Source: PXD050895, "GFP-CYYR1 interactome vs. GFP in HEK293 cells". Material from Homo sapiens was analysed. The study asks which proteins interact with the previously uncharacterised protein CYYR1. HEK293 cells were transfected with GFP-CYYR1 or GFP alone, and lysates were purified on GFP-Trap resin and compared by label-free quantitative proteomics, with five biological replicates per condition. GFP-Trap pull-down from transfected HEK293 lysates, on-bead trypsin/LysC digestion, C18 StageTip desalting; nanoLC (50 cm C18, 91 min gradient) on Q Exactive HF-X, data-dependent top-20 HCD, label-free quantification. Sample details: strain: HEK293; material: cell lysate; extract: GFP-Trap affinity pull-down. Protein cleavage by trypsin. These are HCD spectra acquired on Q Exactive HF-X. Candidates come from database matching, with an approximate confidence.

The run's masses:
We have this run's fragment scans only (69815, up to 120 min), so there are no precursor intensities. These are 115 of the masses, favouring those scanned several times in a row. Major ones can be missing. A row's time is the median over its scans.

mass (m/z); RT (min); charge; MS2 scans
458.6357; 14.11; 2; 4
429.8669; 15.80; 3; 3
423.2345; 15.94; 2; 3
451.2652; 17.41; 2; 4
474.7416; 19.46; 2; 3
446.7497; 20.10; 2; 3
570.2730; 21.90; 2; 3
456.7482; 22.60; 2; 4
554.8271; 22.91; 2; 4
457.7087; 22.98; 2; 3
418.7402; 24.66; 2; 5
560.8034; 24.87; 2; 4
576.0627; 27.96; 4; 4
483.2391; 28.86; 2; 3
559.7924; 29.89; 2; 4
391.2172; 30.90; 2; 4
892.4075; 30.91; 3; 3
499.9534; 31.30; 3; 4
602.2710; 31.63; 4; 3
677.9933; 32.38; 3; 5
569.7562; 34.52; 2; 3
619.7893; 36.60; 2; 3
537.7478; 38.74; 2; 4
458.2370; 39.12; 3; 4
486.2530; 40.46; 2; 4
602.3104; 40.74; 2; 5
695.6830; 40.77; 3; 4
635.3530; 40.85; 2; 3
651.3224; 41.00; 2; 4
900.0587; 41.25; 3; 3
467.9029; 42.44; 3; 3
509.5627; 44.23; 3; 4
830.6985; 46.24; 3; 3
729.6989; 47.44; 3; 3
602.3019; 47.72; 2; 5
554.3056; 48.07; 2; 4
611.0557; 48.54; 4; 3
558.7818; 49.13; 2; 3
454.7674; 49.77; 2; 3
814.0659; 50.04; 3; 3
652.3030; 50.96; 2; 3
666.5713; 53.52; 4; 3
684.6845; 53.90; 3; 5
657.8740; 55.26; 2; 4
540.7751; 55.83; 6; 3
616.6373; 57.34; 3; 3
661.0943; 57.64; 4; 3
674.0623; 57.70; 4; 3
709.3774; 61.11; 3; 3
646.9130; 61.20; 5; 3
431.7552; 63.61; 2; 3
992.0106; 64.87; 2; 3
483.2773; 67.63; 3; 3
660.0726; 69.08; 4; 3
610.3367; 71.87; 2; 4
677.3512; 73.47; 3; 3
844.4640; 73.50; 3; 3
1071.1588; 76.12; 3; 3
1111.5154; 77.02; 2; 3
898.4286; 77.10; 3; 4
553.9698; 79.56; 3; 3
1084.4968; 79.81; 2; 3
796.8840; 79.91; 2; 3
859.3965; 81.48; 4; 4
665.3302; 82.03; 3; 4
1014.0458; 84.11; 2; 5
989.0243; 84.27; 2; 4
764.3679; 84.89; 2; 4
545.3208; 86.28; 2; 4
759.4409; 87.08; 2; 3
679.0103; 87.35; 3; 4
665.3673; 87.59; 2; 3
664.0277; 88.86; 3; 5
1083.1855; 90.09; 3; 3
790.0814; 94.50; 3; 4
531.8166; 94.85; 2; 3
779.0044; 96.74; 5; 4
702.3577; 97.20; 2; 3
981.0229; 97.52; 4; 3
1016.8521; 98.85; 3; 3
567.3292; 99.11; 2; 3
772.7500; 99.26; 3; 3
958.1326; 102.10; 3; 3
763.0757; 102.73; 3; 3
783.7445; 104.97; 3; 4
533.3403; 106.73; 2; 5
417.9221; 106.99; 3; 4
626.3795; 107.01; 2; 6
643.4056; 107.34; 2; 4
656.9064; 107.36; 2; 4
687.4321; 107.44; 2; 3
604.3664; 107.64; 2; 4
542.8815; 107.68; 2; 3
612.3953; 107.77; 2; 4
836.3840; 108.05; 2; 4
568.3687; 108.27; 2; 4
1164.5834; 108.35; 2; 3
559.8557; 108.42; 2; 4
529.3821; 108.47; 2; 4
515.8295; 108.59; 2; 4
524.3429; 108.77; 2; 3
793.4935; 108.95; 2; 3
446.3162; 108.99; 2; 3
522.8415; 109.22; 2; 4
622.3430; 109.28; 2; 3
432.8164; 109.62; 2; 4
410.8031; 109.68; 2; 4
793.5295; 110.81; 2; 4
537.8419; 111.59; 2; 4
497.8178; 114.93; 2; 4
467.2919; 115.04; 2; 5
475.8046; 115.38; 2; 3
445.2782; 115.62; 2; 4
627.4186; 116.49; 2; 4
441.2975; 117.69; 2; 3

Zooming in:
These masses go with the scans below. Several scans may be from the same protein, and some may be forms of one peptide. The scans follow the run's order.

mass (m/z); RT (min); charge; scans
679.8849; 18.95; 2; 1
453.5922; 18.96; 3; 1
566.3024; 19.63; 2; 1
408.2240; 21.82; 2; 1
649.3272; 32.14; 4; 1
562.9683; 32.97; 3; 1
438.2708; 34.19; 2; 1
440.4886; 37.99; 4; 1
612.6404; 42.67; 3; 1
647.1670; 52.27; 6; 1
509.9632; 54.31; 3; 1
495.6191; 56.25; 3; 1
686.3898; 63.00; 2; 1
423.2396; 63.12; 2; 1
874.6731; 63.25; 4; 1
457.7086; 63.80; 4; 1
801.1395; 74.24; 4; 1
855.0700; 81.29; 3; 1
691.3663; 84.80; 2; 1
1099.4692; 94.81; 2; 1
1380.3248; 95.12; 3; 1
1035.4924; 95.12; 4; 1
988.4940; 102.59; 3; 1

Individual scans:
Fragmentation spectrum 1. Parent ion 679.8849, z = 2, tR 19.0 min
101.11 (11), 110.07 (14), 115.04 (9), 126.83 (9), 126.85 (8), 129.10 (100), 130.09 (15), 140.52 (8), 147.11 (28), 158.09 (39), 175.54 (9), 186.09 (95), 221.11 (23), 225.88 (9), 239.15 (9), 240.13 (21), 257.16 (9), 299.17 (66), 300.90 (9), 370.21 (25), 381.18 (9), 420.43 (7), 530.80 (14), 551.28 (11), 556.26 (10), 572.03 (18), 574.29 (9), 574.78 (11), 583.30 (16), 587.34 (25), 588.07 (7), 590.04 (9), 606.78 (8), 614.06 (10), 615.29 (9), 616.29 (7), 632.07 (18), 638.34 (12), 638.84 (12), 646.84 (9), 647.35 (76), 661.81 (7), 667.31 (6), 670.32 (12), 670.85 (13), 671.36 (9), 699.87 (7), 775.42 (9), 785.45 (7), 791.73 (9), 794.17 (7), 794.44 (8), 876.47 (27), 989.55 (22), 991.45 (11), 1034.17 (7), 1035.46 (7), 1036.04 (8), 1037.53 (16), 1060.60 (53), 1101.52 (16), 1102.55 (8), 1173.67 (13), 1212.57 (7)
Candidate peptides:
  NAIAITNKEKEK: 99%
Interpreted peaks:
101.11 11 imm K
110.07 14 none
115.04 9 none
126.83 9 none
126.85 8 none
129.10 100 y1-H2O+
130.09 15 y1-NH3+
140.52 8 none
147.11 28 y1+
158.09 39 a2+
175.54 9 none
186.09 95 b2+
221.11 23 none
225.88 9 none
239.15 9 none
240.13 21 none
257.16 9 none
299.17 66 b3+
300.90 9 none
370.21 25 b4+
381.18 9 none
420.43 7 none
530.80 14 y9++
551.28 11 none
556.26 10 none
572.03 18 none
574.29 9 none
574.78 11 none
583.30 16 none
587.34 25 y10++
588.07 7 none
590.04 9 none
606.78 8 none
614.06 10 none
615.29 9 none
616.29 7 none
632.07 18 none
638.34 12 none
638.84 12 none
646.84 9 none
647.35 76 none
661.81 7 none
667.31 6 none
670.32 12 none
670.85 13 none
671.36 9 parent-NH3++
699.87 7 none
775.42 9 y6+
785.45 7 none
791.73 9 none
794.17 7 none
794.44 8 none
876.47 27 y7+
989.55 22 y8+
991.45 11 none
1034.17 7 none
1035.46 7 none
1036.04 8 none
1037.53 16 none
1060.60 53 y9+
1101.52 16 none
1102.55 8 none
1173.67 13 y10+
1212.57 7 none

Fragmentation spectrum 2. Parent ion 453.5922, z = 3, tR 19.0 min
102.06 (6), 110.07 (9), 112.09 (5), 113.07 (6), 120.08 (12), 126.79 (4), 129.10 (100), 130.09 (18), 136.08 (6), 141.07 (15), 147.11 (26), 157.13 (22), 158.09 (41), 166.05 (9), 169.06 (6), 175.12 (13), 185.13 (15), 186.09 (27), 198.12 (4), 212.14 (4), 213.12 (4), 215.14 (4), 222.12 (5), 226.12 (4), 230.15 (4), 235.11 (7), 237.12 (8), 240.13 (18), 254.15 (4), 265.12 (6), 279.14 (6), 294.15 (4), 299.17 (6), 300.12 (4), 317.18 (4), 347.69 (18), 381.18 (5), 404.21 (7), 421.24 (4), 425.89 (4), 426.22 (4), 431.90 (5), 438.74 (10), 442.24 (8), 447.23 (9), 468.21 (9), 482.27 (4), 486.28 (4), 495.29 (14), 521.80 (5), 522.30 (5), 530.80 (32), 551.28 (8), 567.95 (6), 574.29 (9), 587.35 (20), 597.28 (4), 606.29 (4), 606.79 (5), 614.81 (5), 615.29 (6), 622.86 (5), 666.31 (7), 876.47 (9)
The same neutral mass as scan 1, at another charge and at about the same time. Shared peaks include scan 1's b2+, b3+, y1+, y7+, y9++ and y10++.
Candidate peptides:
  NAIAITNKEKEK: 99%
Interpreted peaks:
102.06 6 imm E
110.07 9 none
112.09 5 none
113.07 6 none
120.08 12 none
126.79 4 none
129.10 100 y1-H2O+
130.09 18 y1-NH3+
136.08 6 none
141.07 15 none
147.11 26 y1+
157.13 22 none
158.09 41 a2+
166.05 9 none
169.06 6 b2-NH3+
175.12 13 none
185.13 15 none
186.09 27 b2+
198.12 4 none
212.14 4 none
213.12 4 none
215.14 4 none
222.12 5 none
226.12 4 none
230.15 4 none
235.11 7 none
237.12 8 none
240.13 18 none
254.15 4 none
265.12 6 none
279.14 6 none
294.15 4 none
299.17 6 b3+
300.12 4 none
317.18 4 none
347.69 18 none
381.18 5 none
404.21 7 none
421.24 4 none
425.89 4 none
426.22 4 none
431.90 5 none
438.74 10 y7++
442.24 8 none
447.23 9 none
468.21 9 none
482.27 4 none
486.28 4 y8-H2O++
495.29 14 y8++
521.80 5 y9-H2O++
522.30 5 y9-NH3++
530.80 32 y9++
551.28 8 none
567.95 6 none
574.29 9 none
587.35 20 y10++
597.28 4 none
606.29 4 none
606.79 5 none
614.81 5 none
615.29 6 none
622.86 5 y11++
666.31 7 none
876.47 9 y7+

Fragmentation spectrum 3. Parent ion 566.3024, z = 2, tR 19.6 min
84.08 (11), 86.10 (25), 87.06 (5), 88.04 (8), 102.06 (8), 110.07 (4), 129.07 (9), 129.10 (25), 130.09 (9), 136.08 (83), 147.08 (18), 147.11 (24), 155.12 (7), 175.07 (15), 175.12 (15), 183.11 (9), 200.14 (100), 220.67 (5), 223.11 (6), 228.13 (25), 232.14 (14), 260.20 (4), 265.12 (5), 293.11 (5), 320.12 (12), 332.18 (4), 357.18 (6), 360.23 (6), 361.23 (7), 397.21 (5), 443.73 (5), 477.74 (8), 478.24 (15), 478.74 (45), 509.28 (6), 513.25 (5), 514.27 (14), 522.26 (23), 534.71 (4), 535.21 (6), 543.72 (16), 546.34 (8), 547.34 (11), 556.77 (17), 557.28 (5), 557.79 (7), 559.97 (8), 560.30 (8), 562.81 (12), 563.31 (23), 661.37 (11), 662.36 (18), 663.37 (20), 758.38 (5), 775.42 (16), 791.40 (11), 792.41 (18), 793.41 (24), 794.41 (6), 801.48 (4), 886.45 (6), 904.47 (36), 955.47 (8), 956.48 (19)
Candidate peptides:
  NIENSDKAIK: 99%
Interpreted peaks:
84.08 11 imm K-NH3
86.10 25 imm L/I
87.06 5 a1+
88.04 8 imm D
102.06 8 imm E
110.07 4 none
129.07 9 none
129.10 25 y1-H2O+
130.09 9 y1-NH3+
136.08 83 none
147.08 18 none
147.11 24 y1+
155.12 7 none
175.07 15 none
175.12 15 none
183.11 9 none
200.14 100 a2+
220.67 5 none
223.11 6 none
228.13 25 b2+
232.14 14 none
260.20 4 y2+
265.12 5 none
293.11 5 none
320.12 12 none
332.18 4 none
357.18 6 b3+
360.23 6 none
361.23 7 none
397.21 5 none
443.73 5 y8-H2O++
477.74 8 none
478.24 15 none
478.74 45 none
509.28 6 y9++
513.25 5 none
514.27 14 none
522.26 23 none
534.71 4 none
535.21 6 none
543.72 16 none
546.34 8 none
547.34 11 none
556.77 17 none
557.28 5 none
557.79 7 parent-NH3++
559.97 8 none
560.30 8 none
562.81 12 none
563.31 23 none
661.37 11 none
662.36 18 none
663.37 20 none
758.38 5 none
775.42 16 y7+
791.40 11 none
792.41 18 none
793.41 24 none
794.41 6 none
801.48 4 none
886.45 6 y8-H2O+
904.47 36 y8+
955.47 8 none
956.48 19 none

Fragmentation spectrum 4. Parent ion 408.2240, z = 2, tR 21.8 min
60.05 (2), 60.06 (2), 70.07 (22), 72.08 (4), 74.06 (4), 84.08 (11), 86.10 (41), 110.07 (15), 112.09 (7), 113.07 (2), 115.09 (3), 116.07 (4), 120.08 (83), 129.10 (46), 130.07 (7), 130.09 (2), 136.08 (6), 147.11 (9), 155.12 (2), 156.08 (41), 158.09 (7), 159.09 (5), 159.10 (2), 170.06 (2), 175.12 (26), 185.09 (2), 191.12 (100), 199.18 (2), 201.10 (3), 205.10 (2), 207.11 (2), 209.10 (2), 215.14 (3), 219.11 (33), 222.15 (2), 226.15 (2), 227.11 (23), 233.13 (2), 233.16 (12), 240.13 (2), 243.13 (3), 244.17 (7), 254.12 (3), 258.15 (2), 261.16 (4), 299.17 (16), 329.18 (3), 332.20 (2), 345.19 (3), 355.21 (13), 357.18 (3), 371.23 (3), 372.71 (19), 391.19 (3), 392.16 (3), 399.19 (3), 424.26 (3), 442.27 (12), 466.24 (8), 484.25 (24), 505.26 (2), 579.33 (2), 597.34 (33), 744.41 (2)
Candidate peptides:
  AFLEKAH: 99%
Interpreted peaks:
60.05 2 none
60.06 2 none
70.07 22 none
72.08 4 none
74.06 4 none
84.08 11 imm K-NH3
86.10 41 imm L/I
110.07 15 imm H
112.09 7 none
113.07 2 none
115.09 3 none
116.07 4 none
120.08 83 imm F
129.10 46 none
130.07 7 none
130.09 2 none
136.08 6 none
147.11 9 none
155.12 2 none
156.08 41 y1+
158.09 7 none
159.09 5 none
159.10 2 none
170.06 2 none
175.12 26 none
185.09 2 none
191.12 100 a2+
199.18 2 none
201.10 3 none
205.10 2 none
207.11 2 none
209.10 2 y2-H2O+
215.14 3 internal LE-CO
219.11 33 b2+
222.15 2 none
226.15 2 none
227.11 23 y2+
233.13 2 none
233.16 12 internal FL-CO
240.13 2 internal EK-H2O
243.13 3 internal LE
244.17 7 none
254.12 3 none
258.15 2 internal EK
261.16 4 internal FL
299.17 16 y5++
329.18 3 internal EKA
332.20 2 b3+
345.19 3 none
355.21 13 y3+
357.18 3 none
371.23 3 internal LEK
372.71 19 y6++
391.19 3 none
392.16 3 none
399.19 3 none
424.26 3 none
442.27 12 internal LEKA
466.24 8 y4-H2O+
484.25 24 y4+
505.26 2 none
579.33 2 y5-H2O+
597.34 33 y5+
744.41 2 none

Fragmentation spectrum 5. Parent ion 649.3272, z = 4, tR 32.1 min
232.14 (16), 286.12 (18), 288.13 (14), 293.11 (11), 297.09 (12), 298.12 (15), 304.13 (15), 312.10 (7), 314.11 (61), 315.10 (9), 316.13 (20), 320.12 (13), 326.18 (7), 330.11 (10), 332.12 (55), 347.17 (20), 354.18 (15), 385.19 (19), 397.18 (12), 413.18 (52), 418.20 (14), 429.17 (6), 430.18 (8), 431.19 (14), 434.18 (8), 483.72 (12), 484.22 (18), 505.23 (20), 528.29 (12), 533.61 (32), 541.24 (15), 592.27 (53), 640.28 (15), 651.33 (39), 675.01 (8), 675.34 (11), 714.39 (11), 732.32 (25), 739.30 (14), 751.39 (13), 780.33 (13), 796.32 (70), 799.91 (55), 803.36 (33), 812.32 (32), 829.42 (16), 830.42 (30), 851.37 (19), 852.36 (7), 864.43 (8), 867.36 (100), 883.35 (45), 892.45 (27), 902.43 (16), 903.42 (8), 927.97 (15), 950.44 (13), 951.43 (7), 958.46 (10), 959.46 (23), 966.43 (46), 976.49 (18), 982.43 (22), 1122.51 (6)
Candidate peptides:
  GGVDTAAAPAGGAPPAHAPGPGRDAASAAR: 60%
  other: 40%
Interpreted peaks:
232.14 16 none
286.12 18 none
288.13 14 none
293.11 11 none
297.09 12 none
298.12 15 none
304.13 15 none
312.10 7 none
314.11 61 none
315.10 9 none
316.13 20 none
320.12 13 none
326.18 7 none
330.11 10 none
332.12 55 none
347.17 20 none
354.18 15 none
385.19 19 none
397.18 12 none
413.18 52 none
418.20 14 none
429.17 6 none
430.18 8 none
431.19 14 none
434.18 8 none
483.72 12 none
484.22 18 none
505.23 20 none
528.29 12 y6-H2O+
533.61 32 y17+++
541.24 15 none
592.27 53 none
640.28 15 none
651.33 39 y22+++
675.01 8 y23+++
675.34 11 y23+++ isotope
714.39 11 none
732.32 25 none
739.30 14 none
751.39 13 y16++
780.33 13 none
796.32 70 none
799.91 55 y17++
803.36 33 none
812.32 32 none
829.42 16 none
830.42 30 none
851.37 19 none
852.36 7 none
864.43 8 none
867.36 100 none
883.35 45 none
892.45 27 y20++
902.43 16 none
903.42 8 none
927.97 15 y21++
950.44 13 none
951.43 7 none
958.46 10 none
959.46 23 none
966.43 46 none
976.49 18 y22++
982.43 22 none
1122.51 6 none

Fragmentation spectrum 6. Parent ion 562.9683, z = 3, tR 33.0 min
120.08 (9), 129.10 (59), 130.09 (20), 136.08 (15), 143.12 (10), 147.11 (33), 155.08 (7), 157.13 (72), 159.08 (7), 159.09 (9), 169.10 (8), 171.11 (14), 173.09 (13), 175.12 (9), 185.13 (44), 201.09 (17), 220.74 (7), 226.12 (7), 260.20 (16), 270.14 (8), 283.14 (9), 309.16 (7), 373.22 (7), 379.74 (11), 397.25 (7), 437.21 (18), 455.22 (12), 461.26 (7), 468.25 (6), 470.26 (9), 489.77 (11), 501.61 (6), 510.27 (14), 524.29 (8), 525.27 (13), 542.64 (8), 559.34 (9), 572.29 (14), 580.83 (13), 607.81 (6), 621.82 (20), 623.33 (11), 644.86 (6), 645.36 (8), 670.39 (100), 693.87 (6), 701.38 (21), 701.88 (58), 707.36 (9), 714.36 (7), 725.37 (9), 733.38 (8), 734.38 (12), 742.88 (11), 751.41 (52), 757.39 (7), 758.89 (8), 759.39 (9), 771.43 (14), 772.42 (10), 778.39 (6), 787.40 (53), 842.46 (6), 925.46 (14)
Candidate peptides:
  LGDGVDKDEAKAEVLK: 99%
Interpreted peaks:
120.08 9 none
129.10 59 y1-H2O+
130.09 20 y1-NH3+
136.08 15 none
143.12 10 a2+
147.11 33 y1+
155.08 7 none
157.13 72 none
159.08 7 none
159.09 9 none
169.10 8 none
171.11 14 b2+
173.09 13 none
175.12 9 none
185.13 44 none
201.09 17 none
220.74 7 none
226.12 7 none
260.20 16 y2+
270.14 8 none
283.14 9 none
309.16 7 none
373.22 7 none
379.74 11 y7++
397.25 7 none
437.21 18 none
455.22 12 none
461.26 7 none
468.25 6 none
470.26 9 none
489.77 11 none
501.61 6 none
510.27 14 none
524.29 8 none
525.27 13 y15+++
542.64 8 none
559.34 9 y5+
572.29 14 none
580.83 13 none
607.81 6 none
621.82 20 none
623.33 11 y11++
644.86 6 none
645.36 8 none
670.39 100 none
693.87 6 none
701.38 21 y13++
701.88 58 none
707.36 9 none
714.36 7 b14++
725.37 9 none
733.38 8 none
734.38 12 none
742.88 11 none
751.41 52 none
757.39 7 none
758.89 8 y14++
759.39 9 y14++ isotope
771.43 14 none
772.42 10 none
778.39 6 y15-H2O++
787.40 53 y15++
842.46 6 none
925.46 14 none

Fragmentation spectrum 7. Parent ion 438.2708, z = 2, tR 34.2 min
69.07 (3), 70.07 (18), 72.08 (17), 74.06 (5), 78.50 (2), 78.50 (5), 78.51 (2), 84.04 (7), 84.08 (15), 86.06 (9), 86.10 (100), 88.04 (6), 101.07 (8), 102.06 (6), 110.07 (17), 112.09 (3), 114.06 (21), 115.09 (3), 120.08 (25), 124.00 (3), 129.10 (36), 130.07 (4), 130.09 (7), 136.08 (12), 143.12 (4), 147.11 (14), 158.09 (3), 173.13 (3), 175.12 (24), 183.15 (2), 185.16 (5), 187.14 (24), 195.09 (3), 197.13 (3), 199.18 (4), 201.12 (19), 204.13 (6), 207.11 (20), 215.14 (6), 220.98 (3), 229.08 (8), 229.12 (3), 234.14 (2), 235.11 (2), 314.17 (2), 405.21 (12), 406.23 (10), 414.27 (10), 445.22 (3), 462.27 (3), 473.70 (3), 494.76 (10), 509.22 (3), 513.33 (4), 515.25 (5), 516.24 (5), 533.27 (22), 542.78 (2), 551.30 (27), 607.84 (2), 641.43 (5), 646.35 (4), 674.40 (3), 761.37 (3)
Candidate peptides:
  SFKVPLGK: 99%
Interpreted peaks:
69.07 3 none
70.07 18 imm P
72.08 17 imm V
74.06 5 none
78.50 2 none
78.50 5 none
78.51 2 none
84.04 7 none
84.08 15 imm K-NH3
86.06 9 none
86.10 100 imm L/I
88.04 6 none
101.07 8 none
102.06 6 none
110.07 17 none
112.09 3 none
114.06 21 none
115.09 3 none
120.08 25 imm F
124.00 3 none
129.10 36 y1-H2O+
130.07 4 none
130.09 7 y1-NH3+
136.08 12 none
143.12 4 none
147.11 14 y1+
158.09 3 none
173.13 3 none
175.12 24 none
183.15 2 none
185.16 5 none
187.14 24 none
195.09 3 none
197.13 3 none
199.18 4 none
201.12 19 none
204.13 6 y2+
207.11 20 a2+
215.14 6 none
220.98 3 none
229.08 8 none
229.12 3 none
234.14 2 none
235.11 2 b2+
314.17 2 none
405.21 12 none
406.23 10 none
414.27 10 y4+
445.22 3 none
462.27 3 b4+
473.70 3 none
494.76 10 none
509.22 3 none
513.33 4 y5+
515.25 5 none
516.24 5 none
533.27 22 none
542.78 2 none
551.30 27 none
607.84 2 none
641.43 5 y6+
646.35 4 none
674.40 3 none
761.37 3 none

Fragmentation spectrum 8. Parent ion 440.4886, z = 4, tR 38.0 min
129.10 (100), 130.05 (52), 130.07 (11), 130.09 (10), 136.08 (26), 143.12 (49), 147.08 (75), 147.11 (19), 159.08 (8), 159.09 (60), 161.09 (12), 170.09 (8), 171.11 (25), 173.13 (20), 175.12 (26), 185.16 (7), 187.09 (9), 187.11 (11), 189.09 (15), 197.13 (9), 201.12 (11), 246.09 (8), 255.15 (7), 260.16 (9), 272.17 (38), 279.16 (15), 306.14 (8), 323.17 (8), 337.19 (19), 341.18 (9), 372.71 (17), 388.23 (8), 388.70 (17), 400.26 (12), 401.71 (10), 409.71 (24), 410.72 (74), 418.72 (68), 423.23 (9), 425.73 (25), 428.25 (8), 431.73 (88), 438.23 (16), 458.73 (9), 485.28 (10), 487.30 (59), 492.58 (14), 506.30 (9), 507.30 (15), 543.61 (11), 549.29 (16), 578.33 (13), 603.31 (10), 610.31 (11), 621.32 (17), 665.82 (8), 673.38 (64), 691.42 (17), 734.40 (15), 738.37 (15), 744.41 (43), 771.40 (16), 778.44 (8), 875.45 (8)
Candidate peptides:
  LGLKETQNMAWSKPR: 99%
Interpreted peaks:
129.10 100 none
130.05 52 none
130.07 11 none
130.09 10 none
136.08 26 none
143.12 49 a2+
147.08 75 none
147.11 19 none
159.08 8 none
159.09 60 imm W
161.09 12 none
170.09 8 none
171.11 25 b2+
173.13 20 none
175.12 26 y1+
185.16 7 none
187.09 9 none
187.11 11 none
189.09 15 none
197.13 9 none
201.12 11 none
246.09 8 none
255.15 7 y2-NH3+
260.16 9 none
272.17 38 y2+
279.16 15 none
306.14 8 none
323.17 8 none
337.19 19 y5++
341.18 9 none
372.71 17 y6++
388.23 8 none
388.70 17 none
400.26 12 y3+
401.71 10 none
409.71 24 none
410.72 74 none
418.72 68 none
423.23 9 none
425.73 25 none
428.25 8 none
431.73 88 none
438.23 16 y7++
458.73 9 none
485.28 10 none
487.30 59 y4+
492.58 14 y12+++
506.30 9 none
507.30 15 none
543.61 11 none
549.29 16 y14+++
578.33 13 none
603.31 10 none
610.31 11 none
621.32 17 none
665.82 8 y11-NH3++
673.38 64 y5+
691.42 17 none
734.40 15 none
738.37 15 y12++
744.41 43 y6+
771.40 16 none
778.44 8 none
875.45 8 y7+

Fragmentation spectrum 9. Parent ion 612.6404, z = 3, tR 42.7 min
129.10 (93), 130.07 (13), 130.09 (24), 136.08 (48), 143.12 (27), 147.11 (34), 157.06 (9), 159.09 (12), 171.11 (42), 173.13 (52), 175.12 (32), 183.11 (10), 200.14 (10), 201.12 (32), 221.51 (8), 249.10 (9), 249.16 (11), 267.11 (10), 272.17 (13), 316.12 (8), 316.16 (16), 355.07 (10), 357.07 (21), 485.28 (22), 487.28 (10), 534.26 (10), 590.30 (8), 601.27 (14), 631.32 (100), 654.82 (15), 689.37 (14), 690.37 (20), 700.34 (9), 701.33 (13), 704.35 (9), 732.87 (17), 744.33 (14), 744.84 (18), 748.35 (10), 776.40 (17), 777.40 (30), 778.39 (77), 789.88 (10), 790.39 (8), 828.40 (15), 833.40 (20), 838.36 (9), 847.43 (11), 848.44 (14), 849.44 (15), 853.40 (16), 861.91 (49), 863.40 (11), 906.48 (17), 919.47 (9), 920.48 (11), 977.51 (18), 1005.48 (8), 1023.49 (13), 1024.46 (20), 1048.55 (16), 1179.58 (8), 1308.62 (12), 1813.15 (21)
Candidate peptides:
  IGSNGVEMAAKFPSGSQR: 99%
Interpreted peaks:
129.10 93 none
130.07 13 none
130.09 24 none
136.08 48 none
143.12 27 a2+
147.11 34 none
157.06 9 none
159.09 12 none
171.11 42 b2+
173.13 52 none
175.12 32 y1+
183.11 10 none
200.14 10 none
201.12 32 none
221.51 8 none
249.10 9 none
249.16 11 none
267.11 10 none
272.17 13 none
316.12 8 internal GSNG
316.16 16 y6++
355.07 10 none
357.07 21 none
485.28 22 none
487.28 10 none
534.26 10 y5+
590.30 8 y11++
601.27 14 none
631.32 100 y6+
654.82 15 y12++
689.37 14 none
690.37 20 none
700.34 9 none
701.33 13 none
704.35 9 y13++
732.87 17 y14++
744.33 14 none
744.84 18 none
748.35 10 none
776.40 17 none
777.40 30 none
778.39 77 none
789.88 10 y15++
790.39 8 none
828.40 15 none
833.40 20 y16++
838.36 9 none
847.43 11 none
848.44 14 none
849.44 15 none
853.40 16 y17-NH3++
861.91 49 y17++
863.40 11 none
906.48 17 y8+
919.47 9 none
920.48 11 none
977.51 18 y9+
1005.48 8 none
1023.49 13 none
1024.46 20 none
1048.55 16 y10+
1179.58 8 y11+
1308.62 12 y12+
1813.15 21 none

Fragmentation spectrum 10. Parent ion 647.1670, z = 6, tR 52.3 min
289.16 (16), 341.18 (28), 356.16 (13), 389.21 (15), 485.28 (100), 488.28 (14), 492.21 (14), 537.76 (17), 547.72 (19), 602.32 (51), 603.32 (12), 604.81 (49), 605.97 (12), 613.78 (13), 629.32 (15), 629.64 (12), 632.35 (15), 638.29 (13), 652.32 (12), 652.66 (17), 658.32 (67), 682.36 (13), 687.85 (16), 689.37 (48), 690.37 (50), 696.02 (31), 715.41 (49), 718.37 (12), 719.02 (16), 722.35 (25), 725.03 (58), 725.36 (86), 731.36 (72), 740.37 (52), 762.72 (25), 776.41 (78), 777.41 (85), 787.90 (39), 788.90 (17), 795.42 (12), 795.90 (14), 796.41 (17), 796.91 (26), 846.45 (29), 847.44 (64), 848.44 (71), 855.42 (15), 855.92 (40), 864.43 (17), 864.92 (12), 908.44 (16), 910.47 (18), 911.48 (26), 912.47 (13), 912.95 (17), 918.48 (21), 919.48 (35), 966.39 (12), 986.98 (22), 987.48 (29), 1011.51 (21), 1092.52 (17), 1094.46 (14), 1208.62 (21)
Candidate peptides:
  YLHQNRVPAEPSSLLSLSASHNQLSHTDLELHQR: 90%
Interpreted peaks:
289.16 16 none
341.18 28 none
356.16 13 none
389.21 15 none
485.28 100 none
488.28 14 none
492.21 14 none
537.76 17 none
547.72 19 none
602.32 51 none
603.32 12 none
604.81 49 b10++
605.97 12 none
613.78 13 none
629.32 15 y16+++
629.64 12 none
632.35 15 none
638.29 13 b5-H2O+
652.32 12 none
652.66 17 none
658.32 67 y17+++
682.36 13 y5+
687.85 16 b12-H2O++
689.37 48 none
690.37 50 none
696.02 31 y18+++
715.41 49 none
718.37 12 none
719.02 16 none
722.35 25 none
725.03 58 y19+++
725.36 86 y19+++ isotope
731.36 72 b13-H2O++
740.37 52 b13++
762.72 25 y20+++
776.41 78 none
777.41 85 none
787.90 39 b14-H2O++
788.90 17 none
795.42 12 none
795.90 14 y13++
796.41 17 none
796.91 26 b14++
846.45 29 none
847.44 64 none
848.44 71 none
855.42 15 y14-H2O++
855.92 40 y14-NH3++
864.43 17 y14++
864.92 12 none
908.44 16 none
910.47 18 y7+
911.48 26 b7+
912.47 13 none
912.95 17 none
918.48 21 none
919.48 35 none
966.39 12 none
986.98 22 y17++
987.48 29 y17++ isotope
1011.51 21 y8+
1092.52 17 none
1094.46 14 none
1208.62 21 b10+
Probable second peptide in the scan: M[+15.9949]SMKEVDEQMLNVQNK, charge 3, m/z 647.30; its peaks: y3+ 389.21, y5+ 602.32, y6+ 715.41, y7+ 846.45, b8+ 966.39

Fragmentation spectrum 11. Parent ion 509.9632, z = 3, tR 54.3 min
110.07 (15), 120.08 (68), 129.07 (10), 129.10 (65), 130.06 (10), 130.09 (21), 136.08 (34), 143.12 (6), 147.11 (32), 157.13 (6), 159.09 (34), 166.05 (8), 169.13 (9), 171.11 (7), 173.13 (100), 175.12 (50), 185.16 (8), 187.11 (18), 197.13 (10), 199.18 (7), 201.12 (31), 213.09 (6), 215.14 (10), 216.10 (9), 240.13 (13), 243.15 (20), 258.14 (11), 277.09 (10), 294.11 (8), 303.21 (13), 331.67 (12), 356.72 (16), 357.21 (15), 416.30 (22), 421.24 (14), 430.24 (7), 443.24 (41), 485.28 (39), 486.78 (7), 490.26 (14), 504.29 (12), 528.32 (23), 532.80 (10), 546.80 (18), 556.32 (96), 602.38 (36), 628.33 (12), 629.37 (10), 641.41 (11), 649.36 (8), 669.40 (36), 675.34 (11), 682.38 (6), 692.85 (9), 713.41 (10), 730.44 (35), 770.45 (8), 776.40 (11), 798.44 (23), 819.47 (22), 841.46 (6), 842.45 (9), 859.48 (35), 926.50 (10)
Candidate peptides:
  RGTAGLLEQWLKR: 99%
Interpreted peaks:
110.07 15 none
120.08 68 none
129.07 10 none
129.10 65 none
130.06 10 none
130.09 21 none
136.08 34 none
143.12 6 none
147.11 32 none
157.13 6 none
159.09 34 imm W
166.05 8 none
169.13 9 none
171.11 7 none
173.13 100 none
175.12 50 y1+
185.16 8 none
187.11 18 none
197.13 10 none
199.18 7 none
201.12 31 none
213.09 6 none
215.14 10 none
216.10 9 none
240.13 13 none
243.15 20 none
258.14 11 none
277.09 10 none
294.11 8 none
303.21 13 y2+
331.67 12 none
356.72 16 none
357.21 15 y5-NH3++
416.30 22 y3+
421.24 14 y6-H2O++
430.24 7 y6++
443.24 41 b5+
485.28 39 none
486.78 7 y7++
490.26 14 none
504.29 12 parent-NH3+++
528.32 23 a6+
532.80 10 none
546.80 18 none
556.32 96 b6+
602.38 36 y4+
628.33 12 none
629.37 10 none
641.41 11 a7+
649.36 8 y11-NH3++
669.40 36 b7+
675.34 11 none
682.38 6 none
692.85 9 none
713.41 10 y5-NH3+
730.44 35 y5+
770.45 8 a8+
776.40 11 none
798.44 23 b8+
819.47 22 none
841.46 6 y6-H2O+
842.45 9 y6-NH3+
859.48 35 y6+
926.50 10 b9+

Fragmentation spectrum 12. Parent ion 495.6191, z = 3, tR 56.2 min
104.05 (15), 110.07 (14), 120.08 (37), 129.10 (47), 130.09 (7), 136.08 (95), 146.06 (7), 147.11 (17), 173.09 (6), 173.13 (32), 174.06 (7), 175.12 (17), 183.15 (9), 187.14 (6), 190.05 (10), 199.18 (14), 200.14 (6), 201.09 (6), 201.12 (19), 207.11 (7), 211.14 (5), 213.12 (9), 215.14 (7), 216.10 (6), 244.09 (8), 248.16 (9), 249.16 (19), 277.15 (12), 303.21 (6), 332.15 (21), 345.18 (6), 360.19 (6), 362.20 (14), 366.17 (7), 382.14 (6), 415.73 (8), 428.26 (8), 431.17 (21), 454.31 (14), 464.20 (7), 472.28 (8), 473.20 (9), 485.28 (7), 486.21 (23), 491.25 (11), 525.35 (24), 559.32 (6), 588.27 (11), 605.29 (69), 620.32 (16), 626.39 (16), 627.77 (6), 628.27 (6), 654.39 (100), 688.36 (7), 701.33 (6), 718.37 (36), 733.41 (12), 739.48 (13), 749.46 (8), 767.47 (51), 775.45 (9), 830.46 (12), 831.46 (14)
Candidate peptides:
  EALALRLDLVESR: 20%
  EALALRLLDVESR: 20%
  other: 60%
Two adjacent residues could be the other way round.
Interpreted peaks, assuming the first:
104.05 15 none
110.07 14 none
120.08 37 none
129.10 47 none
130.09 7 none
136.08 95 none
146.06 7 none
147.11 17 none
173.09 6 a2+
173.13 32 none
174.06 7 none
175.12 17 y1+
183.15 9 none
187.14 6 none
190.05 10 none
199.18 14 none
200.14 6 none
201.09 6 b2+
201.12 19 none
207.11 7 none
211.14 5 none
213.12 9 none
215.14 7 none
216.10 6 none
244.09 8 none
248.16 9 none
249.16 19 none
277.15 12 none
303.21 6 none
332.15 21 none
345.18 6 none
360.19 6 none
362.20 14 none
366.17 7 none
382.14 6 none
415.73 8 none
428.26 8 none
431.17 21 none
454.31 14 internal LALR
464.20 7 none
472.28 8 none
473.20 9 none
485.28 7 none
486.21 23 none
491.25 11 none
525.35 24 none
559.32 6 none
588.27 11 none
605.29 69 none
620.32 16 none
626.39 16 none
627.77 6 none
628.27 6 none
654.39 100 b6+
688.36 7 none
701.33 6 none
718.37 36 y6+
733.41 12 none
739.48 13 a7+
749.46 8 b7-H2O+
767.47 51 b7+
775.45 9 none
830.46 12 none
831.46 14 y7+

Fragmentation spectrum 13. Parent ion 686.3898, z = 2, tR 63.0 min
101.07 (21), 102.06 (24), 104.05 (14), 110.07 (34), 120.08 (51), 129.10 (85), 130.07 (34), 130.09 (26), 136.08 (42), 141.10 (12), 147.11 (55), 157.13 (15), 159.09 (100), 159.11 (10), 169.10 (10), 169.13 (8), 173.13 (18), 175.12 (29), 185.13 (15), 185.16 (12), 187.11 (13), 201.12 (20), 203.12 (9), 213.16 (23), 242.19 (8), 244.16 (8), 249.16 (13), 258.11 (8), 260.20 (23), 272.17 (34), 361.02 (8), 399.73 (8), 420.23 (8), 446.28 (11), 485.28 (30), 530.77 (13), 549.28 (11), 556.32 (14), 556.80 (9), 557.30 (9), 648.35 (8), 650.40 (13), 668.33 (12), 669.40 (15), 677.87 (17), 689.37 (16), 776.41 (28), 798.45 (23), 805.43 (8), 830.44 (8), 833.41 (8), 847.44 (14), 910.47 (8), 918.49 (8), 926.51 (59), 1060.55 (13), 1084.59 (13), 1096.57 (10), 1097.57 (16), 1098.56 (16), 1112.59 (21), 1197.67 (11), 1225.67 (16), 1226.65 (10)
Relative to scan 11, the neutral mass is about 156.10 Da lighter. Shared peaks include that scan's b6+, b7+, b8+ and b9+. Shifted by that mass: scan 11's y2+ to 147.11 (y1+ here), y3+ to 260.20 (y2+ here), y4+ to 446.28 (y3+ here).
Candidate peptides:
  RGTAGLLEQWLK: 99%
Interpreted peaks:
101.07 21 imm Q
102.06 24 imm E
104.05 14 none
110.07 34 none
120.08 51 none
129.10 85 y1-H2O+
130.07 34 none
130.09 26 y1-NH3+
136.08 42 none
141.10 12 none
147.11 55 y1+
157.13 15 none
159.09 100 imm W
159.11 10 none
169.10 10 none
169.13 8 none
173.13 18 none
175.12 29 none
185.13 15 none
185.16 12 none
187.11 13 none
201.12 20 none
203.12 9 none
213.16 23 none
242.19 8 y2-H2O+
244.16 8 none
249.16 13 none
258.11 8 none
260.20 23 y2+
272.17 34 none
361.02 8 none
399.73 8 b8++
420.23 8 none
446.28 11 y3+
485.28 30 none
530.77 13 none
549.28 11 none
556.32 14 b6+
556.80 9 b10++
557.30 9 y4-NH3+
648.35 8 none
650.40 13 none
668.33 12 none
669.40 15 b7+
677.87 17 parent-NH3++
689.37 16 none
776.41 28 none
798.45 23 b8+
805.43 8 none
830.44 8 none
833.41 8 none
847.44 14 none
910.47 8 none
918.49 8 none
926.51 59 b9+
1060.55 13 none
1084.59 13 a10+
1096.57 10 none
1097.57 16 none
1098.56 16 none
1112.59 21 b10+
1197.67 11 y11-H2O+
1225.67 16 b11+
1226.65 10 none

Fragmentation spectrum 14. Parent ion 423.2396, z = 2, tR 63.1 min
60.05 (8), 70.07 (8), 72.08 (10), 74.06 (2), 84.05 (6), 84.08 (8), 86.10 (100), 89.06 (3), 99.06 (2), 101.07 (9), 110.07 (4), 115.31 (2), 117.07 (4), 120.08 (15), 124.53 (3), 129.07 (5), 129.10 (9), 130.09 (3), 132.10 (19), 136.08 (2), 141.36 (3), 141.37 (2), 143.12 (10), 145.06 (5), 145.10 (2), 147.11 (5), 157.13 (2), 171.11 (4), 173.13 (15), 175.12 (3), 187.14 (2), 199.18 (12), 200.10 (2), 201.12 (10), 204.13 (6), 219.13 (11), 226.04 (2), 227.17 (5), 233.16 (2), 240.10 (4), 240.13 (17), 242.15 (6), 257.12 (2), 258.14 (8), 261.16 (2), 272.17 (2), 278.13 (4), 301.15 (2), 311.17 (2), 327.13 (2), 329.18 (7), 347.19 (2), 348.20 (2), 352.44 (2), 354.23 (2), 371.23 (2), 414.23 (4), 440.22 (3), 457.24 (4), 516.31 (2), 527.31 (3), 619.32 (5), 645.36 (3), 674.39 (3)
Candidate peptides:
  GSLLQQSL: 99%
Interpreted peaks:
60.05 8 imm S
70.07 8 none
72.08 10 none
74.06 2 none
84.05 6 imm Q-NH3
84.08 8 none
86.10 100 imm L/I
89.06 3 none
99.06 2 none
101.07 9 imm Q
110.07 4 none
115.31 2 none
117.07 4 a2+
120.08 15 none
124.53 3 none
129.07 5 none
129.10 9 none
130.09 3 none
132.10 19 y1+
136.08 2 none
141.36 3 none
141.37 2 none
143.12 10 none
145.06 5 b2+
145.10 2 none
147.11 5 none
157.13 2 none
171.11 4 none
173.13 15 none
175.12 3 none
187.14 2 none
199.18 12 internal LL-CO
200.10 2 none
201.12 10 y2-H2O+
204.13 6 none
219.13 11 y2+
226.04 2 none
227.17 5 internal LL
233.16 2 none
240.10 4 none
240.13 17 b3-H2O+
242.15 6 internal LQ
257.12 2 internal QQ
258.14 8 b3+
261.16 2 none
272.17 2 none
278.13 4 none
301.15 2 none
311.17 2 none
327.13 2 none
329.18 7 y3-H2O+
347.19 2 y3+
348.20 2 none
352.44 2 none
354.23 2 none
371.23 2 b4+
414.23 4 parent-H2O++
440.22 3 none
457.24 4 y4-H2O+
516.31 2 none
527.31 3 none
619.32 5 none
645.36 3 none
674.39 3 none

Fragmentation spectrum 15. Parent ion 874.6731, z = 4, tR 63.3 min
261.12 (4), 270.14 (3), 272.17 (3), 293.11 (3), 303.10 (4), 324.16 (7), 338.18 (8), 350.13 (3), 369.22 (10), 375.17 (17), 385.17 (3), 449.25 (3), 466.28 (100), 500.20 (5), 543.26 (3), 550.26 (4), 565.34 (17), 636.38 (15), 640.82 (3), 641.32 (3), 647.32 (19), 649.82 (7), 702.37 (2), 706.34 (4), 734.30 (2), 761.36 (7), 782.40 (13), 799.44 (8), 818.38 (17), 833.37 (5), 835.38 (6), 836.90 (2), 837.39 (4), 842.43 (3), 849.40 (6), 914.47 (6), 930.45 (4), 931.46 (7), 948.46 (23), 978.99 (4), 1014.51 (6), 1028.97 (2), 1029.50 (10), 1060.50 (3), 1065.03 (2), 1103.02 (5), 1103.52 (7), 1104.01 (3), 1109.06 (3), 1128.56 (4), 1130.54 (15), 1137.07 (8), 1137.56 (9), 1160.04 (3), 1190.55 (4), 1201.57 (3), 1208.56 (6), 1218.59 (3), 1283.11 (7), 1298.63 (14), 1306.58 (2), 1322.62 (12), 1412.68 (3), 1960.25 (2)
Candidate peptides:
  KLVTDQNISENWRVDSAATSGYEIGNPPDYR: 90%
Interpreted peaks:
261.12 4 none
270.14 3 none
272.17 3 none
293.11 3 none
303.10 4 none
324.16 7 y5++
338.18 8 y2+
350.13 3 internal GYE
369.22 10 none
375.17 17 none
385.17 3 none
449.25 3 none
466.28 100 none
500.20 5 none
543.26 3 none
550.26 4 y4+
565.34 17 none
636.38 15 none
640.82 3 none
641.32 3 none
647.32 19 y5+
649.82 7 none
702.37 2 none
706.34 4 b12-NH3++
734.30 2 none
761.36 7 y6+
782.40 13 b7-NH3+
799.44 8 none
818.38 17 y7+
833.37 5 none
835.38 6 none
836.90 2 none
837.39 4 none
842.43 3 b14++
849.40 6 y16++
914.47 6 none
930.45 4 none
931.46 7 y8+
948.46 23 none
978.99 4 b17++
1014.51 6 b18++
1028.97 2 none
1029.50 10 none
1060.50 3 y9+
1065.03 2 b19++
1103.02 5 none
1103.52 7 none
1104.01 3 none
1109.06 3 none
1128.56 4 b21-NH3++
1130.54 15 none
1137.07 8 b21++
1137.56 9 none
1160.04 3 none
1190.55 4 none
1201.57 3 none
1208.56 6 none
1218.59 3 b22++
1283.11 7 b23++
1298.63 14 none
1306.58 2 none
1322.62 12 none
1412.68 3 none
1960.25 2 none

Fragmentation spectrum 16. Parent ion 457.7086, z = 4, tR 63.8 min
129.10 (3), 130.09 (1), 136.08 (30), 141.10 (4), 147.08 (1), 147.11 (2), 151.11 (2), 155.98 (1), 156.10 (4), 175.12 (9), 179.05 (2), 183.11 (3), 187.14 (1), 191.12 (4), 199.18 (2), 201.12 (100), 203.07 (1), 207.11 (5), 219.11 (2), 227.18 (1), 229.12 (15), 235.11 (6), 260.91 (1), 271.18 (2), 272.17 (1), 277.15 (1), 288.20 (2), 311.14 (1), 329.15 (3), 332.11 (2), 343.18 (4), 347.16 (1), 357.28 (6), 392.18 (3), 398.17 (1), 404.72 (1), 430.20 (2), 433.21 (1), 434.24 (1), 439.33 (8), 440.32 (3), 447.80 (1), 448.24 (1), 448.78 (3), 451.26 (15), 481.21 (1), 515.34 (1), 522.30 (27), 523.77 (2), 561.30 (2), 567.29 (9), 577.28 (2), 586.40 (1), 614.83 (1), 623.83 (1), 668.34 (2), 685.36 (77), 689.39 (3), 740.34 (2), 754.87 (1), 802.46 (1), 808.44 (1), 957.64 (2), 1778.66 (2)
Candidate peptides: no peptide assigned

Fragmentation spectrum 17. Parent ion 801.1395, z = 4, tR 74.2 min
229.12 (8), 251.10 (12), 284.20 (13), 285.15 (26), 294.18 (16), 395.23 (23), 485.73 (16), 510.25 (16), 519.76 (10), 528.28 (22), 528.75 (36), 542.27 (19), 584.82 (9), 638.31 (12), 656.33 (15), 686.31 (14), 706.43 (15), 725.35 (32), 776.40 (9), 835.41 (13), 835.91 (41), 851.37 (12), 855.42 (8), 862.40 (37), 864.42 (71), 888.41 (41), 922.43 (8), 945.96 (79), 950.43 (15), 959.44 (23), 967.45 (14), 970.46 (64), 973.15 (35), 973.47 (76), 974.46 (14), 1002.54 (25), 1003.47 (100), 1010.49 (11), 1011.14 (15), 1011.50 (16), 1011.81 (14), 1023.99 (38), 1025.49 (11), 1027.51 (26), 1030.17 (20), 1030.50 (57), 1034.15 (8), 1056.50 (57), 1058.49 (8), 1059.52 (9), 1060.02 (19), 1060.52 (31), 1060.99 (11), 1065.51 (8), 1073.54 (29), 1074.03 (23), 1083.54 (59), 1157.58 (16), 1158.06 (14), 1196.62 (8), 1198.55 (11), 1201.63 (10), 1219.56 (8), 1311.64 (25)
Candidate peptides:
  LGNPTRSEDLLDYGPFRDVPAYSQDTFK: 99%
Interpreted peaks:
229.12 8 internal DL
251.10 12 internal YS
284.20 13 none
285.15 26 b3+
294.18 16 y2+
395.23 23 y3+
485.73 16 b9++
510.25 16 y4+
519.76 10 none
528.28 22 none
528.75 36 y9++
542.27 19 b10++
584.82 9 none
638.31 12 y5+
656.33 15 b12++
686.31 14 internal PTRSED
706.43 15 none
725.35 32 y6+
776.40 9 none
835.41 13 none
835.91 41 y14++
851.37 12 none
855.42 8 b8+
862.40 37 none
864.42 71 y15++
888.41 41 y7+
922.43 8 none
945.96 79 y16++
950.43 15 none
959.44 23 y8+
967.45 14 none
970.46 64 b9+
973.15 35 y25+++
973.47 76 y25+++ isotope
974.46 14 none
1002.54 25 none
1003.47 100 y17++
1010.49 11 none
1011.14 15 y26+++
1011.50 16 none
1011.81 14 none
1023.99 38 b18++
1025.49 11 none
1027.51 26 none
1030.17 20 y27+++
1030.50 57 y27+++ isotope
1034.15 8 none
1056.50 57 y9+
1058.49 8 none
1059.52 9 none
1060.02 19 y18++
1060.52 31 none
1060.99 11 none
1065.51 8 b10-H2O+
1073.54 29 b19++
1074.03 23 none
1083.54 59 b10+
1157.58 16 b21++
1158.06 14 none
1196.62 8 b11+
1198.55 11 none
1201.63 10 none
1219.56 8 none
1311.64 25 b12+

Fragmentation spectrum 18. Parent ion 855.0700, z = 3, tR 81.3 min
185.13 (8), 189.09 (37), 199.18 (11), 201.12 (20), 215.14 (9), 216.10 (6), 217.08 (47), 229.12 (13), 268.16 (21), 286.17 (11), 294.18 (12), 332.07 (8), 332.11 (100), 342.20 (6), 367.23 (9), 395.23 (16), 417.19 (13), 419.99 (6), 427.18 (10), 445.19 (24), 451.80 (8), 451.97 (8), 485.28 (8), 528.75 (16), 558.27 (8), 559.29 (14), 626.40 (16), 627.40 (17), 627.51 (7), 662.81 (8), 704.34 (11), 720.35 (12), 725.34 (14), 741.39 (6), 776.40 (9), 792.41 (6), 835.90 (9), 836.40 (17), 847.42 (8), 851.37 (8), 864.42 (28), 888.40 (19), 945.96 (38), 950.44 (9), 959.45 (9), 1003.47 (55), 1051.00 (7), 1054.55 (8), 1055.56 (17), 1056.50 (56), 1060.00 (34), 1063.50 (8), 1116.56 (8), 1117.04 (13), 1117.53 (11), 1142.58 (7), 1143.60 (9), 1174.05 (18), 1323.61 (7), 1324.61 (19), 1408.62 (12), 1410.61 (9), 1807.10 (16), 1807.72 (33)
Relative to scan 17, this peptide measures about 638.34 Da lighter. The peaks in common include that scan's y7+, y8+, y9+, y9++, y14++, y15++, y16++ and y17++. Shifted by that mass: scan 17's b8+ to 217.08 (b2+ here), b9+ to 332.11 (b3+ here), b10+ to 445.19 (b4+ here), b11+ to 558.27 (b5+ here).
Candidate peptides:
  SEDLLDYGPFRDVPAYSQDTFK: 99%
Interpreted peaks:
185.13 8 none
189.09 37 a2+
199.18 11 none
201.12 20 internal DL-CO
215.14 9 none
216.10 6 internal SQ
217.08 47 b2+
229.12 13 internal DL
268.16 21 internal VPA
286.17 11 none
294.18 12 y2+
332.07 8 none
332.11 100 b3+
342.20 6 internal DLL
367.23 9 none
395.23 16 y3+
417.19 13 a4+
419.99 6 none
427.18 10 b4-H2O+
445.19 24 b4+
451.80 8 none
451.97 8 none
485.28 8 none
528.75 16 y9++
558.27 8 b5+
559.29 14 none
626.40 16 none
627.40 17 none
627.51 7 none
662.81 8 none
704.34 11 none
720.35 12 none
725.34 14 y6+
741.39 6 none
776.40 9 none
792.41 6 none
835.90 9 y14++
836.40 17 y14++ isotope
847.42 8 none
851.37 8 none
864.42 28 y15++
888.40 19 y7+
945.96 38 y16++
950.44 9 none
959.45 9 y8+
1003.47 55 y17++
1051.00 7 y18-H2O++
1054.55 8 none
1055.56 17 none
1056.50 56 y9+
1060.00 34 y18++
1063.50 8 none
1116.56 8 y19++
1117.04 13 none
1117.53 11 none
1142.58 7 none
1143.60 9 none
1174.05 18 y20++
1323.61 7 none
1324.61 19 none
1408.62 12 b12+
1410.61 9 none
1807.10 16 none
1807.72 33 none

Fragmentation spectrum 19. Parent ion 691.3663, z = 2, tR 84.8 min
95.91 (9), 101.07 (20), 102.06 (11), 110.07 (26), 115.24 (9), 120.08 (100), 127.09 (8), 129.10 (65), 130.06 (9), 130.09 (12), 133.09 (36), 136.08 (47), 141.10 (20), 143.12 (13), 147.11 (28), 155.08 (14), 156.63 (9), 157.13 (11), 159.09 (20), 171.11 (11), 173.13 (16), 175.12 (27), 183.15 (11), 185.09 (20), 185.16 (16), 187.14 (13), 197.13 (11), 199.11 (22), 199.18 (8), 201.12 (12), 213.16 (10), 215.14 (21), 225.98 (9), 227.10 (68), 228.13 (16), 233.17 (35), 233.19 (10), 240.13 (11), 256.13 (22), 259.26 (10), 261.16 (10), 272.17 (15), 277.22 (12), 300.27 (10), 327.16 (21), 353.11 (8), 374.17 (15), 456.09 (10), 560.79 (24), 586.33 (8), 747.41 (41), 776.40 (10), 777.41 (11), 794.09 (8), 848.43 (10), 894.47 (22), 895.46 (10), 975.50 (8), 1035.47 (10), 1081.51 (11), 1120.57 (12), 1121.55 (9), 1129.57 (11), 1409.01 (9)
Candidate peptides: none found

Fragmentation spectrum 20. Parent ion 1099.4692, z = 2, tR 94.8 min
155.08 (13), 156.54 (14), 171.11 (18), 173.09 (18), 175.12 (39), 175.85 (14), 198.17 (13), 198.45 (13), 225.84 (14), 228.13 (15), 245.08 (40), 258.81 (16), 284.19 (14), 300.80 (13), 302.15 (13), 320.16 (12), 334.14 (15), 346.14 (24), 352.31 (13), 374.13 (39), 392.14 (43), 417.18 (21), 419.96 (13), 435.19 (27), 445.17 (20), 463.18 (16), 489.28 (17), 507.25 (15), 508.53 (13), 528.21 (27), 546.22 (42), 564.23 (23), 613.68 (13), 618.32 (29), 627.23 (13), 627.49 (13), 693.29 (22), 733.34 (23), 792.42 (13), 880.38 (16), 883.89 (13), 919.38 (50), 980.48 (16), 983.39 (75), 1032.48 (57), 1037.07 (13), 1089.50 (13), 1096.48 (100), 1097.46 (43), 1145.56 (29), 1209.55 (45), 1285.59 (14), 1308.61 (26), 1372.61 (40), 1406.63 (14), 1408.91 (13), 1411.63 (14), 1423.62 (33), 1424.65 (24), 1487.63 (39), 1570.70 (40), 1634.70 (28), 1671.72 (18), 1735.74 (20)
Candidate peptides:
  EDFATFDYILCM[+15.9949]DESNLR: 99%
Interpreted peaks:
155.08 13 internal AT-H2O
156.54 14 none
171.11 18 none
173.09 18 internal AT
175.12 39 y1+
175.85 14 none
198.17 13 none
198.45 13 none
225.84 14 none
228.13 15 internal NL
245.08 40 b2+
258.81 16 none
284.19 14 none
300.80 13 none
302.15 13 internal FAT-H2O
320.16 12 internal FAT
334.14 15 internal DFA
346.14 24 none
352.31 13 none
374.13 39 b3-H2O+
392.14 43 b3+
417.18 21 none
419.96 13 none
435.19 27 none
445.17 20 b4-H2O+
463.18 16 b4+
489.28 17 y4+
507.25 15 none
508.53 13 none
528.21 27 none
546.22 42 b5-H2O+
564.23 23 b5+
613.68 13 none
618.32 29 y5+
627.23 13 none
627.49 13 none
693.29 22 b6-H2O+
733.34 23 y6+
792.42 13 none
880.38 16 y7+
883.89 13 none
919.38 50 none
980.48 16 none
983.39 75 y8+
1032.48 57 none
1037.07 13 none
1089.50 13 none
1096.48 100 y9+
1097.46 43 none
1145.56 29 y10-CH4SO+
1209.55 45 y10+
1285.59 14 none
1308.61 26 none
1372.61 40 y11+
1406.63 14 none
1408.91 13 none
1411.63 14 none
1423.62 33 none
1424.65 24 none
1487.63 39 y12+
1570.70 40 none
1634.70 28 y13+
1671.72 18 none
1735.74 20 y14+

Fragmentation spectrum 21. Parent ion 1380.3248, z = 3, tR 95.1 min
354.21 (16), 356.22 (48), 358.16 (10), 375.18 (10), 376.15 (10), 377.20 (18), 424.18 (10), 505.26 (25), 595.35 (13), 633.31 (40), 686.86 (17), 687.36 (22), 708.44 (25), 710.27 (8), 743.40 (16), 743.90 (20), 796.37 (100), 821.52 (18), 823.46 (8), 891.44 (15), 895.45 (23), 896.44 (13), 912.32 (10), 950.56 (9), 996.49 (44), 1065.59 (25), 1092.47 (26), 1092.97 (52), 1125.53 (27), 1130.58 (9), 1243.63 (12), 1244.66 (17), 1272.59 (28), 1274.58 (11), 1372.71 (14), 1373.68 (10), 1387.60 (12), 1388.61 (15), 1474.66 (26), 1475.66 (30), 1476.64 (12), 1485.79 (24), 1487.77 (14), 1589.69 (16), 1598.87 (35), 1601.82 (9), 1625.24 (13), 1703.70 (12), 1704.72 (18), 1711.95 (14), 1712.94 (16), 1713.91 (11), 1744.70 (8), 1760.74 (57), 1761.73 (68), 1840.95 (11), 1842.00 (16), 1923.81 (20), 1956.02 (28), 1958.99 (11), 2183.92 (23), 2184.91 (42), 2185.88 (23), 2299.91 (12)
Candidate peptides:
  IELLGSYDPQKQLIIEDPYYGNDSDFETVYQQCVR: 99%
Interpreted peaks:
354.21 16 internal PQK
356.22 48 b3+
358.16 10 internal IED
375.18 10 none
376.15 10 internal YDP
377.20 18 y3+
424.18 10 internal PYY
505.26 25 y4+
595.35 13 b6-H2O+
633.31 40 y5+
686.86 17 b12++
687.36 22 b12++ isotope
708.44 25 internal PQKQLI
710.27 8 none
743.40 16 b13++
743.90 20 b13++ isotope
796.37 100 y6+
821.52 18 none
823.46 8 none
891.44 15 b8+
895.45 23 y7+
896.44 13 none
912.32 10 none
950.56 9 none
996.49 44 y8+
1065.59 25 none
1092.47 26 y18++
1092.97 52 y18++ isotope
1125.53 27 y9+
1130.58 9 none
1243.63 12 none
1244.66 17 b11+
1272.59 28 y10+
1274.58 11 none
1372.71 14 b12+
1373.68 10 none
1387.60 12 none
1388.61 15 none
1474.66 26 y12+
1475.66 30 y12+ isotope
1476.64 12 none
1485.79 24 b13+
1487.77 14 none
1589.69 16 y13+
1598.87 35 b14+
1601.82 9 none
1625.24 13 none
1703.70 12 none
1704.72 18 none
1711.95 14 b15+
1712.94 16 b15+ isotope
1713.91 11 none
1744.70 8 none
1760.74 57 y15+
1761.73 68 y15+ isotope
1840.95 11 none
1842.00 16 none
1923.81 20 y16+
1956.02 28 b17+
1958.99 11 none
2183.92 23 y18+
2184.91 42 y18+ isotope
2185.88 23 none
2299.91 12 none

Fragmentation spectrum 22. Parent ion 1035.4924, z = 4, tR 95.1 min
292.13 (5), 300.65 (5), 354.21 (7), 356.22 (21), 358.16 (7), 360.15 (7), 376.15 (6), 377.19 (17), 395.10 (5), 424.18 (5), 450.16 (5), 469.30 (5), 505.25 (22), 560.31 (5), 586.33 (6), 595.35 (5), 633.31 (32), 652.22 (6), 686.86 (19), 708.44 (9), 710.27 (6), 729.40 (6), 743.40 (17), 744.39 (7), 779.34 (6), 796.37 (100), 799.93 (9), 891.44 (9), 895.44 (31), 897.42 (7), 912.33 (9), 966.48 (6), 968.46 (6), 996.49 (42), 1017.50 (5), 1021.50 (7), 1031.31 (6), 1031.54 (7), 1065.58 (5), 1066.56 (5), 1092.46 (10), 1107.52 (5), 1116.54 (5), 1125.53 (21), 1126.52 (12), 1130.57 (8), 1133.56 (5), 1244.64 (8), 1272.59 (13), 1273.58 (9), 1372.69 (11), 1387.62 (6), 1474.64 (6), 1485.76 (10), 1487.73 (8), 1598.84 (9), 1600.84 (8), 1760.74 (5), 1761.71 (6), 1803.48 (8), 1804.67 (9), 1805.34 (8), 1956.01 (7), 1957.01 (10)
Same neutral mass as scan 21, in a different charge state and at about the same time. Shared peaks include that scan's y6+, y7+, y8+, y9+, y10+, y12+, y15+ and y18++.
Candidate peptides:
  IELLGSYDPQKQLIIEDPYYGNDSDFETVYQQCVR: 99%
Interpreted peaks:
292.13 5 internal YQ
300.65 5 none
354.21 7 internal PQK
356.22 21 b3+
358.16 7 internal IED
360.15 7 none
376.15 6 internal YDP
377.19 17 y3+
395.10 5 none
424.18 5 internal PYY
450.16 5 internal YGND
469.30 5 b4+
505.25 22 y4+
560.31 5 none
586.33 6 none
595.35 5 b6-H2O+
633.31 32 y5+
652.22 6 none
686.86 19 b12++
708.44 9 internal PQKQLI
710.27 6 internal PYYGND
729.40 6 none
743.40 17 b13++
744.39 7 none
779.34 6 y6-NH3+
796.37 100 y6+
799.93 9 b14++
891.44 9 b8+
895.44 31 y7+
897.42 7 none
912.33 9 none
966.48 6 none
968.46 6 none
996.49 42 y8+
1017.50 5 none
1021.50 7 none
1031.31 6 none
1031.54 7 none
1065.58 5 none
1066.56 5 none
1092.46 10 y18++
1107.52 5 y9-H2O+
1116.54 5 b10+
1125.53 21 y9+
1126.52 12 none
1130.57 8 none
1133.56 5 none
1244.64 8 b11+
1272.59 13 y10+
1273.58 9 none
1372.69 11 b12+
1387.62 6 y11+
1474.64 6 y12+
1485.76 10 b13+
1487.73 8 none
1598.84 9 b14+
1600.84 8 none
1760.74 5 y15+
1761.71 6 none
1803.48 8 none
1804.67 9 none
1805.34 8 none
1956.01 7 b17+
1957.01 10 b17+ isotope

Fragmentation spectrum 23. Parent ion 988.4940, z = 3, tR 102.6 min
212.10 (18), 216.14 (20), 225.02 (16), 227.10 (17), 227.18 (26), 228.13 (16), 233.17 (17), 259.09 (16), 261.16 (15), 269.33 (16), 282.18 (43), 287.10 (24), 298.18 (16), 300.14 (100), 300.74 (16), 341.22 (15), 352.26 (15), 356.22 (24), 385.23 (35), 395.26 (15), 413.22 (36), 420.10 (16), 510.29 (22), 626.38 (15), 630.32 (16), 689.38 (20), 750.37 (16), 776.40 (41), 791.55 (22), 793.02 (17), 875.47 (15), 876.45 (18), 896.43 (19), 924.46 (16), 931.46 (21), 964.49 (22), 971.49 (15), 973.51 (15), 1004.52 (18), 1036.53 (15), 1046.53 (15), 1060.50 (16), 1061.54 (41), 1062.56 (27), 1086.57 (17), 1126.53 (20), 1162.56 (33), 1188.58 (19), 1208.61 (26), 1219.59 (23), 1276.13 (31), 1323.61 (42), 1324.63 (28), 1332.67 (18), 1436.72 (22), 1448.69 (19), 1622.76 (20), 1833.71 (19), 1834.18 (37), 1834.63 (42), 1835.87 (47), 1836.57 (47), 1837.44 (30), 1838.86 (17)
Candidate peptides:
  MPAILDGEEAVSKWLDFGEVSTQEALK: 90%
Interpreted peaks:
212.10 18 none
216.14 20 none
225.02 16 none
227.10 17 none
227.18 26 none
228.13 16 none
233.17 17 none
259.09 16 none
261.16 15 none
269.33 16 none
282.18 43 internal PAI
287.10 24 none
298.18 16 none
300.14 100 b3+
300.74 16 none
341.22 15 none
352.26 15 none
356.22 24 none
385.23 35 a4+
395.26 15 internal PAIL
413.22 36 b4+
420.10 16 none
510.29 22 internal PAILD
626.38 15 none
630.32 16 none
689.38 20 y6+
750.37 16 none
776.40 41 y7+
791.55 22 none
793.02 17 none
875.47 15 y8+
876.45 18 none
896.43 19 none
924.46 16 none
931.46 21 none
964.49 22 none
971.49 15 none
973.51 15 none
1004.52 18 y9+
1036.53 15 none
1046.53 15 none
1060.50 16 none
1061.54 41 y10+
1062.56 27 none
1086.57 17 none
1126.53 20 b11+
1162.56 33 none
1188.58 19 none
1208.61 26 y11+
1219.59 23 y22++
1276.13 31 y23++
1323.61 42 none
1324.63 28 b13-NH3+
1332.67 18 y24++
1436.72 22 y13+
1448.69 19 none
1622.76 20 none
1833.71 19 none
1834.18 37 none
1834.63 42 none
1835.87 47 none
1836.57 47 none
1837.44 30 none
1838.86 17 none

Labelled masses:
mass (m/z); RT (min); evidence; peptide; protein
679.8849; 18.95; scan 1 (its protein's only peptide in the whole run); NAIAITNKEKEK; SMAP1 (or a close relative) (rests on one peptide)
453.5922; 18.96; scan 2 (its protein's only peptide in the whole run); NAIAITNKEKEK; SMAP1 (or a close relative) (rests on one peptide)
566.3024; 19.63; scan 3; NIENSDKAIK; BAG2
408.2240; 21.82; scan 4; AFLEKAH; ACP1
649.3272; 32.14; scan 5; GGVDTAAAPAGGAPPAHAPGPGRDAASAAR (uncertain); LAGE3, if the peptide is right
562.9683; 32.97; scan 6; LGDGVDKDEAKAEVLK; COA7
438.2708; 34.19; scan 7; SFKVPLGK; HMCES
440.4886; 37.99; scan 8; LGLKETQNMAWSKPR; TIMM23
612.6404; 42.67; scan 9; IGSNGVEMAAKFPSGSQR; SDE2
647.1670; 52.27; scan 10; YLHQNRVPAEPSSLLSLSASHNQLSHTDLELHQR; LRCH3
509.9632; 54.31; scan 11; RGTAGLLEQWLKR; HMCES
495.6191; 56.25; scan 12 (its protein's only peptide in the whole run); EALALRLDLVESR (only a guess); UNCX, if the peptide is right (rests on one peptide)
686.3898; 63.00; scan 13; RGTAGLLEQWLK; HMCES
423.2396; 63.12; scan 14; GSLLQQSL; TIMM23
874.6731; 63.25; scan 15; KLVTDQNISENWRVDSAATSGYEIGNPPDYR; ACP1
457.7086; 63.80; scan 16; unassigned; -
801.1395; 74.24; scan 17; LGNPTRSEDLLDYGPFRDVPAYSQDTFK; RPN1
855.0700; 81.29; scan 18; SEDLLDYGPFRDVPAYSQDTFK; RPN1
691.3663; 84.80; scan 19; unassigned; -
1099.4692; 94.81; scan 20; EDFATFDYILCM[+15.9949]DESNLR; ACP1
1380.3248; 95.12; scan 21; IELLGSYDPQKQLIIEDPYYGNDSDFETVYQQCVR; ACP1
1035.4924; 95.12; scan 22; IELLGSYDPQKQLIIEDPYYGNDSDFETVYQQCVR; ACP1
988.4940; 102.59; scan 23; MPAILDGEEAVSKWLDFGEVSTQEALK; HMCES

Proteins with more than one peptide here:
- Scans 4, 15, 20, 21 and 22: 4 peptides of Low molecular weight phosphotyrosine protein phosphatase (ACP1, P24666). These scans cover residues 29-59, 81-98, 114-148 and 152-158 of its 158 residues.
- Scans 7, 11, 13 and 23: 4 peptides of Abasic site processing protein HMCES (HMCES, Q96FZ2). These scans cover residues 107-114, 213-239 and 328-340 of its 354 residues.
- Scans 8 and 14: 2 peptides of Mitochondrial import inner membrane translocase subunit Tim23 (TIMM23, O14925). These scans cover residues 98-112 and 202-209 of its 209 residues.
- Scans 17 and 18: 2 peptides of Dolichyl-diphosphooligosaccharide--protein glycosyltransferase subunit 1 (RPN1, P04843). These scans cover residues 188-215 of its 607 residues.